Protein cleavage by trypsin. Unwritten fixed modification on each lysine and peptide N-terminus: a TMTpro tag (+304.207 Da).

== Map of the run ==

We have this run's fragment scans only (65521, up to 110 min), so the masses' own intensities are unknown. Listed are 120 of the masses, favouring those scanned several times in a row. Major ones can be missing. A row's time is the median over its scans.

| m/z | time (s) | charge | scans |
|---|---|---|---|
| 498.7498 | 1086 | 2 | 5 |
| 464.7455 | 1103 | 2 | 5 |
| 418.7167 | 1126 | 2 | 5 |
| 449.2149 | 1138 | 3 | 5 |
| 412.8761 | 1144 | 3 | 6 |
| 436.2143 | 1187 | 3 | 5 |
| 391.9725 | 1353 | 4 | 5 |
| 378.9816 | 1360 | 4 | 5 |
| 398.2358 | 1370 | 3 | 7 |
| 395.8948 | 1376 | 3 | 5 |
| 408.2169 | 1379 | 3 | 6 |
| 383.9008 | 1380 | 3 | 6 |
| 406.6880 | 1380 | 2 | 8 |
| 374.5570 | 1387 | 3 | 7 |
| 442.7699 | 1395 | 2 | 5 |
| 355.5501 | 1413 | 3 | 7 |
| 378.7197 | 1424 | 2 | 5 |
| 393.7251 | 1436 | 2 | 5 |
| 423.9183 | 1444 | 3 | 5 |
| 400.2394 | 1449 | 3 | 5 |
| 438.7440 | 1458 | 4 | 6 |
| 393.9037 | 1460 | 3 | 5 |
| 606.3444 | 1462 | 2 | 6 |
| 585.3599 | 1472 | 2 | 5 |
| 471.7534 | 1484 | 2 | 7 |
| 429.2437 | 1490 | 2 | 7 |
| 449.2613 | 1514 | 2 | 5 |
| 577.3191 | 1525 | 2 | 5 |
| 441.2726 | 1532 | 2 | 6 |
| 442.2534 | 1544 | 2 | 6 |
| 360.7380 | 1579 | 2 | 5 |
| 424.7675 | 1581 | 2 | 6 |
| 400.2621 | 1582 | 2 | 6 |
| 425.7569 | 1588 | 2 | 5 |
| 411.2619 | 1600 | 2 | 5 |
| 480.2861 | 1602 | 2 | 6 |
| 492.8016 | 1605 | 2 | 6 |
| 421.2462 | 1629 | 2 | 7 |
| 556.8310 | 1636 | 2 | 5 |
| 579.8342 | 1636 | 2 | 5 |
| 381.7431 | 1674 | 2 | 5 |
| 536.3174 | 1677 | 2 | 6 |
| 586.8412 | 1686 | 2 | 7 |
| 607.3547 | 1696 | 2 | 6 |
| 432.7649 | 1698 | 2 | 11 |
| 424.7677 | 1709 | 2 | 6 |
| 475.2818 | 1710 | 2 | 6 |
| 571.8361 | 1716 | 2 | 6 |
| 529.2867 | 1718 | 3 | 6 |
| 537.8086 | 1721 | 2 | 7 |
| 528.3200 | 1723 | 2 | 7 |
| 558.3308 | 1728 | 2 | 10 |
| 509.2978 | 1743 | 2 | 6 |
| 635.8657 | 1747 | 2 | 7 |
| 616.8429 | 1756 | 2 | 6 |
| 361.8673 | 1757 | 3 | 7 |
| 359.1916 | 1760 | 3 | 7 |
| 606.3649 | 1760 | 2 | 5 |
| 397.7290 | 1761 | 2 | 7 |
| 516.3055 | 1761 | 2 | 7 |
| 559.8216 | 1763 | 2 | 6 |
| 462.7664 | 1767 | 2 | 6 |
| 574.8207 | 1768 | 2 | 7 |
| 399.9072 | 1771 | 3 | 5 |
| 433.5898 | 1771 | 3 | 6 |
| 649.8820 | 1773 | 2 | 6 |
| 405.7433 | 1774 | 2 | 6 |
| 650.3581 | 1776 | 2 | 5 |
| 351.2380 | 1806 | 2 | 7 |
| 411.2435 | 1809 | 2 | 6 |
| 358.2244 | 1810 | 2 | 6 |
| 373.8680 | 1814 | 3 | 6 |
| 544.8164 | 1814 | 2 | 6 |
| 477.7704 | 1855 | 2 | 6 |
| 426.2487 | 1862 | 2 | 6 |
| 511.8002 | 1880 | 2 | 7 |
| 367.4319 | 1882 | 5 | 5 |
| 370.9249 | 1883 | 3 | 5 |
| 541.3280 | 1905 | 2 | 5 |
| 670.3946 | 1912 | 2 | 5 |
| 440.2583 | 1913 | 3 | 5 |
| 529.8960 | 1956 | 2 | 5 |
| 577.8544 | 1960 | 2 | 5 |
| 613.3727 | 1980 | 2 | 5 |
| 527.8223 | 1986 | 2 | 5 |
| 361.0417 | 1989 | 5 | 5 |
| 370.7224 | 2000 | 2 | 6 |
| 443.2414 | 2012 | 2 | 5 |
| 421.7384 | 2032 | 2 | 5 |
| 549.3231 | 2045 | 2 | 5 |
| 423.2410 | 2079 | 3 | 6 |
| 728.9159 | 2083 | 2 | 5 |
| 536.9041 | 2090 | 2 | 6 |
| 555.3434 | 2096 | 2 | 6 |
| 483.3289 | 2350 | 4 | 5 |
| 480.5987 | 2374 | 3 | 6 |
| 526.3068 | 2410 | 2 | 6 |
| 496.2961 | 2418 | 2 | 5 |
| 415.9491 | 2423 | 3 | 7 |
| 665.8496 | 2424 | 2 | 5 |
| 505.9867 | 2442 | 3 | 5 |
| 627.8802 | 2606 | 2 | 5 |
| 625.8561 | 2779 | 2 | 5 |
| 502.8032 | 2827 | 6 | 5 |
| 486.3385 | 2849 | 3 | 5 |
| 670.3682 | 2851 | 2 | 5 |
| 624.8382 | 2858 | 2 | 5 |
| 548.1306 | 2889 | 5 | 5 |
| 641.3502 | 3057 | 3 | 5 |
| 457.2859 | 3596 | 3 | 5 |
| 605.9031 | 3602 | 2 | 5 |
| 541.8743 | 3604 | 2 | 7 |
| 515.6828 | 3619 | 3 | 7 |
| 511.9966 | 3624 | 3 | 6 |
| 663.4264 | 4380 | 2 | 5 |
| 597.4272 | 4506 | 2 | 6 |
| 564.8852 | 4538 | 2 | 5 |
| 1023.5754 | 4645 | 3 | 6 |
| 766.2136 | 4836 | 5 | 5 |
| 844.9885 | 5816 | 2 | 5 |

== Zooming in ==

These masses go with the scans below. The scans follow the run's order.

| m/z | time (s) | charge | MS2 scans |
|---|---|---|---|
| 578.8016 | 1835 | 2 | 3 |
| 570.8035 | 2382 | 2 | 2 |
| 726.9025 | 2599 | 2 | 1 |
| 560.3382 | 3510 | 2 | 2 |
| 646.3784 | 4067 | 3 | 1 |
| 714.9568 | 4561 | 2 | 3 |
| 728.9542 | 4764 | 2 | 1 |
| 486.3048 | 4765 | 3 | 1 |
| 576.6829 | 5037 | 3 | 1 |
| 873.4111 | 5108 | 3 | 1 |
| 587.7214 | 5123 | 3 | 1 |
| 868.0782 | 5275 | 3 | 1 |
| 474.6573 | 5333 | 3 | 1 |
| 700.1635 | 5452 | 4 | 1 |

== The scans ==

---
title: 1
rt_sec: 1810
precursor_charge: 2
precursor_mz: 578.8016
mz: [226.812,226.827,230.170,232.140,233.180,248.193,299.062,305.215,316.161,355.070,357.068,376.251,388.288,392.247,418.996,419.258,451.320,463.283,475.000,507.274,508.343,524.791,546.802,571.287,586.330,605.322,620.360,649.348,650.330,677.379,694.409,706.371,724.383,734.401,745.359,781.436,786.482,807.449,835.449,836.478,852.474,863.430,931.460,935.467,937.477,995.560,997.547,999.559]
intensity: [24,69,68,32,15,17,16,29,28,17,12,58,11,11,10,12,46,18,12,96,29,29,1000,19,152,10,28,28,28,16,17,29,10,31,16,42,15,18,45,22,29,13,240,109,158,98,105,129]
Peptide call: SDLGGTM(ox)R
Certainty: 90%
Other candidates: none in contention
Peak assignments:
650.330,y(6)
392.247,b(1) +S
507.274,b(2) +D
620.360,b(3) +L
677.379,b(4) +G
734.401,b(5) +G
835.449,b(6) +T
586.330,y(6)-CH4SO
807.449,a(6)
546.802,prec-CH4SO++
305.215,cleaved tag

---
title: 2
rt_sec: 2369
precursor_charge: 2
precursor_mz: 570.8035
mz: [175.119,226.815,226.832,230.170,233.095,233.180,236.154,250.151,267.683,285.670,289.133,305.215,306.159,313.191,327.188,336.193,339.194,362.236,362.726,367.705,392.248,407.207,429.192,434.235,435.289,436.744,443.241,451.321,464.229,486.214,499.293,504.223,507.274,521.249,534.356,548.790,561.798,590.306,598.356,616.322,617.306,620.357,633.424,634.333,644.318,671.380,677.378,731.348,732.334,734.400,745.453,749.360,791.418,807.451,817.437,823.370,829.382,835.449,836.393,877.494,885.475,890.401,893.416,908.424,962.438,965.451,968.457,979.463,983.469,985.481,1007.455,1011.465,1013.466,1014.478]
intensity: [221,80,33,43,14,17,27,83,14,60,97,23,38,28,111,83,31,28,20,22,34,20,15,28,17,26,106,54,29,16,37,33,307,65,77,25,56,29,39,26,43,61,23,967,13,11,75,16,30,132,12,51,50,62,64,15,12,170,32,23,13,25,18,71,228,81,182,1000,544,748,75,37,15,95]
Relative to scan 1, the neutral mass is about 16.00 Da lighter. The peaks in common include scan 1's b(1), b(2), b(3), b(4), b(5) and b(6). Moved by the same mass: scan 1's y(6) to 634.333.
Peptide call: SDLGGTMR
Certainty: 99%
Other candidates: none in contention
Peak assignments:
175.119,y(1) +R
306.159,y(2) +M
407.207,y(3) +T
464.229,y(4) +G
521.249,y(5) +G
634.333,y(6) +L
749.360,y(7) +D
392.248,b(1) +S
507.274,b(2) +D
620.357,b(3) +L
677.378,b(4) +G
734.400,b(5) +G
835.449,b(6) +T
289.133,y(2)-NH3
504.223,y(5)-NH3
616.322,y(6)-H2O
617.306,y(6)-NH3
731.348,y(7)-H2O
732.334,y(7)-NH3
817.437,b(6)-H2O
807.451,a(6)
561.798,prec-H2O++
305.215,cleaved tag

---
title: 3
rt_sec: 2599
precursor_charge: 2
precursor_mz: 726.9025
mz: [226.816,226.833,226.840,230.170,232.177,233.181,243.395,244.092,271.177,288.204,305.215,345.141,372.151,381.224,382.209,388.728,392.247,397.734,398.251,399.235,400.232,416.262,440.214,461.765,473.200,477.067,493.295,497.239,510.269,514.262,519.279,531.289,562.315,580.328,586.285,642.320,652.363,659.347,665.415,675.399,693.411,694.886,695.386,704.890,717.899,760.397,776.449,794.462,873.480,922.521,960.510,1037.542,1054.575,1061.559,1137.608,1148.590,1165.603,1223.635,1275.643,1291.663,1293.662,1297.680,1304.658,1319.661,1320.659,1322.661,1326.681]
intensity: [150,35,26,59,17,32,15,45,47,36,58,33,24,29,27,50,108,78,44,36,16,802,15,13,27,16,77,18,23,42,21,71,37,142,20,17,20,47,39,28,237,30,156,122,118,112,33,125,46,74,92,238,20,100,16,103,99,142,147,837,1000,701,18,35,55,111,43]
Peptide call: STSLTQDQIR
Certainty: 99%
Other candidates: none in contention
Peak assignments:
288.204,y(2) +IR
416.262,y(3) +Q
531.289,y(4) +D
659.347,y(5) +Q
760.397,y(6) +T
873.480,y(7) +L
960.510,y(8) +S
1061.559,y(9) +T
392.247,b(1) +S
493.295,b(2) +T
580.328,b(3) +S
693.411,b(4) +L
794.462,b(5) +T
922.521,b(6) +Q
1037.542,b(7) +D
1165.603,b(8) +Q
271.177,y(2)-NH3
398.251,y(3)-H2O
399.235,y(3)-NH3
514.262,y(4)-NH3
642.320,y(5)-NH3
562.315,b(3)-H2O
675.399,b(4)-H2O
776.449,b(5)-H2O
665.415,a(4)
1137.608,a(8)
717.899,prec-H2O++
345.141,internal TQD
372.151,internal QDQ
473.200,internal TQDQ
305.215,cleaved tag

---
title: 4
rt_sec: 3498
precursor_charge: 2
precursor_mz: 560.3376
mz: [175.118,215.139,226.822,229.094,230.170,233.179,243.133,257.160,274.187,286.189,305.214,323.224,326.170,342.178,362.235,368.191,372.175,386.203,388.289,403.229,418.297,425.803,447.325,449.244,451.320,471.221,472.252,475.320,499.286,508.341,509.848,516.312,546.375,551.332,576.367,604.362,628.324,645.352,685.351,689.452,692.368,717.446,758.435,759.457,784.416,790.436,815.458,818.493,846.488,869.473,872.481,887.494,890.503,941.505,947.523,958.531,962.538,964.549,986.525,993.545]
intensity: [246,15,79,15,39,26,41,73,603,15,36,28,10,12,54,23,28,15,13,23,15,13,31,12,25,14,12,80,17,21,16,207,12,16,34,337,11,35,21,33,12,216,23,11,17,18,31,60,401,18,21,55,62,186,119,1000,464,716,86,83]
Peptide call: GIELEVR
Certainty: 99%
Other candidates: none in contention
Peak assignments:
175.118,y(1) +R
274.187,y(2) +V
403.229,y(3) +E
516.312,y(4) +L
645.352,y(5) +E
758.435,y(6) +I
362.235,b(1) +G
475.320,b(2) +I
604.362,b(3) +E
717.446,b(4) +L
846.488,b(5) +E
257.160,y(2)-NH3
386.203,y(3)-NH3
499.286,y(4)-NH3
628.324,y(5)-NH3
447.325,a(2)
576.367,a(3)
689.452,a(4)
818.493,a(5)
551.332,prec-H2O++
215.139,internal IE-CO
243.133,internal IE
372.175,internal ELE
305.214,cleaved tag

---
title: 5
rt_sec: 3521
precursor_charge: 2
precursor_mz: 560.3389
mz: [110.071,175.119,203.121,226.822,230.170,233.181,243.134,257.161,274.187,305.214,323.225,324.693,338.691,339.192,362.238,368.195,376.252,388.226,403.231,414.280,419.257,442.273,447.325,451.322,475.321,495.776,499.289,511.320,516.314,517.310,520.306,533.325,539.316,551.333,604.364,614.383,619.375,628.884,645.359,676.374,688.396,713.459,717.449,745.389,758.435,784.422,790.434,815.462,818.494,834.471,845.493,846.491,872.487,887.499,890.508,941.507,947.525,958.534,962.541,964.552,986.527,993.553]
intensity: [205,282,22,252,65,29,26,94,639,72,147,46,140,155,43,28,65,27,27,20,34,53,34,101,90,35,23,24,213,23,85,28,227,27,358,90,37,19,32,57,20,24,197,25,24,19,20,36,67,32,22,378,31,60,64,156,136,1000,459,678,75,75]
Same precursor as scan 4 and at about the same time. Recurring here: scan 4's b(4), b(5), y(1), y(2), y(3), y(4), y(5) and y(6).
Peptide call: GIELEVR
Certainty: 99%
Other candidates: none in contention
Peak assignments:
175.119,y(1) +R
274.187,y(2) +V
403.231,y(3) +E
516.314,y(4) +L
645.359,y(5) +E
758.435,y(6) +I
362.238,b(1) +G
475.321,b(2) +I
604.364,b(3) +E
717.449,b(4) +L
846.491,b(5) +E
257.161,y(2)-NH3
499.289,y(4)-NH3
447.325,a(2)
818.494,a(5)
551.333,prec-H2O++
305.214,cleaved tag

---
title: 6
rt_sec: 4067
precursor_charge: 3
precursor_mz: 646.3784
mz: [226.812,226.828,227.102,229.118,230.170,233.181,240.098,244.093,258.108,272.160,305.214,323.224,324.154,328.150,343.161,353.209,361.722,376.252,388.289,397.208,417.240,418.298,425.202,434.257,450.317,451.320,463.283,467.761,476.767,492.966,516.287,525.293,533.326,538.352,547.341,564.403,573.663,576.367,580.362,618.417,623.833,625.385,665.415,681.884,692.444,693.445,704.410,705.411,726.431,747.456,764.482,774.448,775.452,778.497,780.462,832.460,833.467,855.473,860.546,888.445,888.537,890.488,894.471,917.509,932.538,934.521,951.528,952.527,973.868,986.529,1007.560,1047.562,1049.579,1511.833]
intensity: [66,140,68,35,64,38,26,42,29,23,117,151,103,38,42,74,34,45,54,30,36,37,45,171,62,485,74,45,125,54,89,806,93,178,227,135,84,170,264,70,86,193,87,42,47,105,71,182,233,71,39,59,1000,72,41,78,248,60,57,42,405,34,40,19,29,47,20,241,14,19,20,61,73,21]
Peptide call: ELVELPPETSSK
Certainty: 90%
Other candidates: none in contention
Peak assignments:
451.320,y(1) +K
538.352,y(2) +S
625.385,y(3) +S
726.431,y(4) +T
855.473,y(5) +E
952.527,y(6) +P
476.767,y(6)++
1049.579,y(7) +P
525.293,y(7)++
434.257,b(1) +E
547.341,b(2) +L
775.452,b(4) +VE
888.537,b(5) +L
934.521,y(6)-H2O
467.761,y(6)-H2O++
516.287,y(7)-H2O++
618.417,a(3)
747.456,a(4)
860.546,a(5)
227.102,internal PE
229.118,internal VE
324.154,internal PPE
328.150,internal PET
425.202,internal PPET
305.214,cleaved tag

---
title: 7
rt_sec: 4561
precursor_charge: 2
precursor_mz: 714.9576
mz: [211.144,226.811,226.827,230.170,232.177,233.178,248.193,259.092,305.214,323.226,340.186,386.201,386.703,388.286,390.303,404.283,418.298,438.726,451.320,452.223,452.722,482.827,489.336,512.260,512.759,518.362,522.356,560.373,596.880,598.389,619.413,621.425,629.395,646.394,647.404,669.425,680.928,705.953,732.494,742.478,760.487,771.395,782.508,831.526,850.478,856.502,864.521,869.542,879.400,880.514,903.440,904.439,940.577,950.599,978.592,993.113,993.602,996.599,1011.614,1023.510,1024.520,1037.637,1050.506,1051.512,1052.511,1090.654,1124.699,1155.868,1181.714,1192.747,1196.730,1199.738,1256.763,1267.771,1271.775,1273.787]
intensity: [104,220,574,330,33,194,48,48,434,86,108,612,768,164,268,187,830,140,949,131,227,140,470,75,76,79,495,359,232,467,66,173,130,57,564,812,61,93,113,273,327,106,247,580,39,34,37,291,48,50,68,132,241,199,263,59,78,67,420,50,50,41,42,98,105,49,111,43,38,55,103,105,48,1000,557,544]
Peptide call: LAASIAFK
Certainty: 99%
Other candidates: none in contention
Peak assignments:
451.320,y(1) +K
598.389,y(2) +F
669.425,y(3) +A
782.508,y(4) +I
869.542,y(5) +S
940.577,y(6) +A
1011.614,y(7) +A
418.298,b(1) +L
489.336,b(2) +A
560.373,b(3) +A
647.404,b(4) +S
760.487,b(5) +I
831.526,b(6) +A
978.592,b(7) +F
993.602,y(7)-H2O
629.395,b(4)-H2O
742.478,b(5)-H2O
390.303,a(1)
619.413,a(4)
732.494,a(5)
950.599,a(7)
705.953,prec-H2O++
305.214,cleaved tag

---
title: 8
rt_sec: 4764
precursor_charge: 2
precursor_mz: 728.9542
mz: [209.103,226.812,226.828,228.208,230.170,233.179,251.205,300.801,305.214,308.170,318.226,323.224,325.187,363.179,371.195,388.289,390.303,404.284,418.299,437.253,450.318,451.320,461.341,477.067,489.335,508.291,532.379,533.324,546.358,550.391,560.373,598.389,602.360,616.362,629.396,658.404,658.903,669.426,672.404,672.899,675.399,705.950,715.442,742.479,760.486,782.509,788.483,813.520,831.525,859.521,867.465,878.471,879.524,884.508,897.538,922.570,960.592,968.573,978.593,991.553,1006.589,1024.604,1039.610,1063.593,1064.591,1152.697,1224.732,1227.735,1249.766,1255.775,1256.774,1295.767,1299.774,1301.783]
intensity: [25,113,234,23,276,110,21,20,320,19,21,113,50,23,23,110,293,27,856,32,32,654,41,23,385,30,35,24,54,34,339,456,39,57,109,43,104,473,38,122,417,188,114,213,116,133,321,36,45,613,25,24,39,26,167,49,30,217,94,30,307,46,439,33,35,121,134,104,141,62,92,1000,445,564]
Relative to scan 7, this peptide measures about 27.99 Da heavier. Recurring here: scan 7's b(1), b(2), b(3), y(1), y(2), y(3) and y(4). Shifted by that mass: scan 7's b(4) to 675.399, b(5) to 788.483, b(6) to 859.521, b(7) to 1006.589, y(5) to 897.538.
Peptide call: LAAS(fo)IAFK
Certainty: 90%
Other candidates: none in contention
Peak assignments:
451.320,y(1) +K
598.389,y(2) +F
669.426,y(3) +A
782.509,y(4) +I
897.538,y(5) +S(fo)
968.573,y(6) +A
1039.610,y(7) +A
418.299,b(1) +L
489.335,b(2) +A
560.373,b(3) +A
675.399,b(4) +S(fo)
788.483,b(5) +I
859.521,b(6) +A
1006.589,b(7) +F
879.524,y(5)-H2O
390.303,a(1)
461.341,a(2)
532.379,a(3)
760.486,a(5)
831.525,a(6)
978.593,a(7)
371.195,internal AAS(fo)I
305.214,cleaved tag

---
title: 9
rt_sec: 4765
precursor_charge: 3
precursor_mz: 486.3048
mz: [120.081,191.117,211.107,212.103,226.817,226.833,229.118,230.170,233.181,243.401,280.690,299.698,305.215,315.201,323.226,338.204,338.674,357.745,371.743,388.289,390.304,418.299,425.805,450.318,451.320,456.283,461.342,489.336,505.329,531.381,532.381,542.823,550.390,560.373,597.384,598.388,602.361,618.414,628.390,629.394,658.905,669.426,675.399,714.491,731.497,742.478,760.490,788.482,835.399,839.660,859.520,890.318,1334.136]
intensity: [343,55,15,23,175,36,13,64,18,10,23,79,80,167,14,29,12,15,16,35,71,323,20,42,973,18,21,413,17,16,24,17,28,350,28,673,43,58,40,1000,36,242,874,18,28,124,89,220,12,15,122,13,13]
The same neutral mass as scan 8, in a different charge state and at about the same time. Recurring here: that scan's b(2), b(3), b(4), b(5), b(6), y(1), y(2) and y(3).
Peptide call: LAAS(fo)IAFK
Certainty: 90%
Other candidates: none in contention
Peak assignments:
451.320,y(1) +K
598.388,y(2) +F
299.698,y(2)++
669.426,y(3) +A
418.299,b(1) +L
489.336,b(2) +A
560.373,b(3) +A
675.399,b(4) +S(fo)
788.482,b(5) +I
859.520,b(6) +A
390.304,a(1)
461.342,a(2)
532.381,a(3)
760.490,a(5)
211.107,internal S(fo)I-H2O
229.118,internal S(fo)I
120.081,imm F
305.215,cleaved tag

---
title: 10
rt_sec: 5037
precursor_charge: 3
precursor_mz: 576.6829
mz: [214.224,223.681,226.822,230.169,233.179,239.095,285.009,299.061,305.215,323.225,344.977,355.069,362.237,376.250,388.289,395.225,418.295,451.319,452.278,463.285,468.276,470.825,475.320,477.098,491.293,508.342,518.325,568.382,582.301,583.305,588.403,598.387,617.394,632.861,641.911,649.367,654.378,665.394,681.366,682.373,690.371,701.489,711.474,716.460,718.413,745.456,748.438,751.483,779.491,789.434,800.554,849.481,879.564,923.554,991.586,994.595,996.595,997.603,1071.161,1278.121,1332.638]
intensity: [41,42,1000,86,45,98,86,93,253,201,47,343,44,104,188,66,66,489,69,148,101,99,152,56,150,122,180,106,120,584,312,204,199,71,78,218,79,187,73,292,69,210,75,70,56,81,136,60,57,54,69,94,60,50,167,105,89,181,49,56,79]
Peptide call: VNMVTPALFK
Certainty: 90%
Other candidates: none in contention
Peak assignments:
451.319,y(1) +K
598.387,y(2) +F
711.474,y(3) +L
879.564,y(5) +PA
518.325,b(2) +VN
649.367,b(3) +M
748.438,b(4) +V
849.481,b(5) +T
654.378,y(9)-NH3++
305.215,cleaved tag

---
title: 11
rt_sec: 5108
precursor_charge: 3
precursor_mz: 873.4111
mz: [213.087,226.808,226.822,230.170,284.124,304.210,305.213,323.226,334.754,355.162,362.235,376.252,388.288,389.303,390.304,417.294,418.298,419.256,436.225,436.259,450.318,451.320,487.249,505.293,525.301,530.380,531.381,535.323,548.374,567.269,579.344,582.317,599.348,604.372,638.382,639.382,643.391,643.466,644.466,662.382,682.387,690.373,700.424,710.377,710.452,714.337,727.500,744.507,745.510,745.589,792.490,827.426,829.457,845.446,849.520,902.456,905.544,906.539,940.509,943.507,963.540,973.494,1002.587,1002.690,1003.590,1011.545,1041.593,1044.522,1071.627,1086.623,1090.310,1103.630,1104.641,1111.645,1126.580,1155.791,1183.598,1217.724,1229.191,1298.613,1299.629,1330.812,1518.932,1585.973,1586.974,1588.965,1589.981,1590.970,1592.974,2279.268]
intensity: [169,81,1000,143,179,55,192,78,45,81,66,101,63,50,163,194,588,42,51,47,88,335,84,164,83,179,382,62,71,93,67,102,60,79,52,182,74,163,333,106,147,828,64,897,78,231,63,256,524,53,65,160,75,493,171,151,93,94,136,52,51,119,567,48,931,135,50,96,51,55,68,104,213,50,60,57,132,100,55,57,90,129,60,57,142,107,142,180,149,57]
Peptide call: AEGQPDAAM(ox)EDGDALIFMNFR
Certainty: 99%
Other candidates: none in contention
Peak assignments:
436.225,y(3) +NFR
567.269,y(4) +M
714.337,y(5) +F
827.426,y(6) +I
940.509,y(7) +L
1011.545,y(8) +A
1126.580,y(9) +D
1183.598,y(10) +G
1298.613,y(11) +D
376.252,b(1) +A
505.293,b(2) +E
690.373,b(4) +GQ
902.456,b(6) +PD
973.494,b(7) +A
1044.522,b(8) +A
662.382,a(4)
305.213,cleaved tag

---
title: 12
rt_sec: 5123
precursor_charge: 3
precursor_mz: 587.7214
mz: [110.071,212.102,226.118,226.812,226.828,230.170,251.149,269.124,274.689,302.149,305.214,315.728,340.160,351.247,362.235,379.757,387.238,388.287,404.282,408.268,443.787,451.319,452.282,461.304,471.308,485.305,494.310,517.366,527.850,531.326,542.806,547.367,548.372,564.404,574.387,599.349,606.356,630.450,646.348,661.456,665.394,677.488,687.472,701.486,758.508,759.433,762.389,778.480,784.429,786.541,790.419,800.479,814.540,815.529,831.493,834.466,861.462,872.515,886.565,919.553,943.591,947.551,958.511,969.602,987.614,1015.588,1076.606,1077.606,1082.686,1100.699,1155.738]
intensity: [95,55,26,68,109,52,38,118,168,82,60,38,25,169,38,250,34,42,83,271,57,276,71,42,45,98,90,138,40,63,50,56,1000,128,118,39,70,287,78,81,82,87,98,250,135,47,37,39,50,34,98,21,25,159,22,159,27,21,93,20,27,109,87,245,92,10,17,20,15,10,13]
Peptide call: VLLAGGATLLPK
Certainty: 99%
Other candidates: none in contention
Peak assignments:
451.319,y(1) +K
548.372,y(2) +P
274.689,y(2)++
661.456,y(3) +L
404.282,b(1) +V
517.366,b(2) +L
630.450,b(3) +L
701.486,b(4) +A
758.508,b(5) +G
815.529,b(6) +G
886.565,b(7) +A
987.614,b(8) +T
1100.699,b(9) +L
969.602,b(8)-H2O
1082.686,b(9)-H2O
305.214,cleaved tag
Likely also present: GPFIDLHLLK [z=3] - y(2) 564.404, b(3) 606.356, y(3) 677.488, y(4) 814.540, b(5) 834.466, b(6) 947.551, y(7) 1155.738

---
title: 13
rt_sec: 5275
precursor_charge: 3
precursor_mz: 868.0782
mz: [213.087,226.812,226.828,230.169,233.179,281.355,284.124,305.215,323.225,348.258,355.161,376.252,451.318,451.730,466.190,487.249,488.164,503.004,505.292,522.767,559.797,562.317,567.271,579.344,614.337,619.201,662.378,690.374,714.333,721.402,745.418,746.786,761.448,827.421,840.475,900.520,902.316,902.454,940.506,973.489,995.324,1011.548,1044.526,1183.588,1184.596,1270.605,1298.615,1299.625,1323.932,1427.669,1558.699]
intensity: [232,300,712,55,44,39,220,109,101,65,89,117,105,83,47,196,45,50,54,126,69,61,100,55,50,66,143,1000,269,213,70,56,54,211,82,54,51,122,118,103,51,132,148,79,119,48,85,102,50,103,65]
Compared with scan 11, this peptide measures about 16.00 Da lighter. Shared peaks include that scan's b(8), y(4), y(5), y(6), y(7), y(8), y(10) and y(11).
Peptide call: AEGQPDAAMEDGDALIFMNFR
Certainty: 99%
Other candidates: none in contention
Peak assignments:
567.271,y(4)
714.333,y(5) +F
827.421,y(6) +I
940.506,y(7) +L
1011.548,y(8) +A
1183.588,y(10) +GD
1298.615,y(11) +D
1427.669,y(12) +E
1558.699,y(13) +M
376.252,b(1) +A
505.292,b(2) +E
562.317,b(3) +G
690.374,b(4) +Q
902.454,b(6) +PD
973.489,b(7) +A
1044.526,b(8) +A
348.258,a(1)
662.378,a(4)
213.087,internal PD
284.124,internal PDA
355.161,internal PDAA
305.215,cleaved tag
1299.625,y(11) M+1

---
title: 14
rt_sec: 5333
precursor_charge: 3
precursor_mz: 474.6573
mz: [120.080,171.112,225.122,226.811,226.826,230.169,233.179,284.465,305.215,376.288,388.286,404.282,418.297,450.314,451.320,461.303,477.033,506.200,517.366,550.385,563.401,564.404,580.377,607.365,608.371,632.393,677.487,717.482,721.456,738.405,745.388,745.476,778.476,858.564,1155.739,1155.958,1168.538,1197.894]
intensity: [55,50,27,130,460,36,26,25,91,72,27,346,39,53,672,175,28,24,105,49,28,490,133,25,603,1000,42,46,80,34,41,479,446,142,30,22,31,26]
Peptide call: VIDLLIK
Certainty: 80%
Other candidates: VLDIIIK - 20%
I/L variants: identical fragment masses.
Peak assignments for the leading candidate:
451.320,y(1) +K
564.404,y(2) +I
677.487,y(3) +L
404.282,b(1) +V
517.366,b(2) +I
632.393,b(3) +D
745.476,b(4) +L
858.564,b(5) +L
376.288,a(1)
717.482,a(4)
305.215,cleaved tag

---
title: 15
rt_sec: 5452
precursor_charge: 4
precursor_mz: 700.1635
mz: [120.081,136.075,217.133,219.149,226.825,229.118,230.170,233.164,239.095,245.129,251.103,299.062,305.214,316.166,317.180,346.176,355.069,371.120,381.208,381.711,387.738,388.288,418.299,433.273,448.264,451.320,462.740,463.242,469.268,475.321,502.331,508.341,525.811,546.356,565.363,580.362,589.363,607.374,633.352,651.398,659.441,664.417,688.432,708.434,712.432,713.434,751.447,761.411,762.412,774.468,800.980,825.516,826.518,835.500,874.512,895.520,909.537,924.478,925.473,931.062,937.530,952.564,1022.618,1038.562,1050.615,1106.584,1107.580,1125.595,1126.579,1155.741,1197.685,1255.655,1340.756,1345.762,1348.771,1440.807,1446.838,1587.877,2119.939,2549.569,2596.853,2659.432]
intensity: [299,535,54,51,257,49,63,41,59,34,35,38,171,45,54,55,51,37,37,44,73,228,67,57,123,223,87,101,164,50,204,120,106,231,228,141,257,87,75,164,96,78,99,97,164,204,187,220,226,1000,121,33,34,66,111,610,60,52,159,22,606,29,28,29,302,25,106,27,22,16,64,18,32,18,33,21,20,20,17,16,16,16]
Peptide call: LGALDYLFVSSKPFAEK
Certainty: 99%
Other candidates: none in contention
Peak assignments:
451.320,y(1) +K
580.362,y(2) +E
651.398,y(3) +A
895.520,y(5) +PF
448.264,y(5)++
664.417,y(6)++ +K
751.447,y(8)++ +SS
800.980,y(9)++ +V
874.512,y(10)++ +F
931.062,y(11)++ +L
418.299,b(1) +L
475.321,b(2) +G
546.356,b(3) +A
659.441,b(4) +L
774.468,b(5) +D
937.530,b(6) +Y
1050.615,b(7) +L
1197.685,b(8) +F
909.537,a(6)
1022.618,a(7)
217.133,internal PF-CO
229.118,internal LD
245.129,internal PF
316.166,internal PFA
589.363,internal SSK-H2O
607.374,internal SSK
120.081,imm F
136.075,imm Y
305.214,cleaved tag
Likely also present: QAEQYISFLFGGK [z=3] - y(2) 508.341, y(3) 565.363, b(3) 633.352, y(4) 712.432, b(4) 761.411, y(5) 825.516, b(5) 924.478

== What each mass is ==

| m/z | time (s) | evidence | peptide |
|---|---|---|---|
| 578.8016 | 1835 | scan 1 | SDLGGTM(ox)R |
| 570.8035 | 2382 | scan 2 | SDLGGTMR |
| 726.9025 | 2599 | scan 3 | STSLTQDQIR |
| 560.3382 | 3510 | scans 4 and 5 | GIELEVR |
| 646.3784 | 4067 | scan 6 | ELVELPPETSSK |
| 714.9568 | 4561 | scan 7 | LAASIAFK |
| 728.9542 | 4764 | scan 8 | LAAS(fo)IAFK |
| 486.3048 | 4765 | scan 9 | LAAS(fo)IAFK |
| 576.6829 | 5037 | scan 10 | VNMVTPALFK |
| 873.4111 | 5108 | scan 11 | AEGQPDAAM(ox)EDGDALIFMNFR |
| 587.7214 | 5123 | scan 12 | VLLAGGATLLPK |
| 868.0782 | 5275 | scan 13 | AEGQPDAAMEDGDALIFMNFR |
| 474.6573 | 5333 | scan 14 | VIDLLIK (I or L uncertain) |
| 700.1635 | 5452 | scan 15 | LGALDYLFVSSKPFAEK |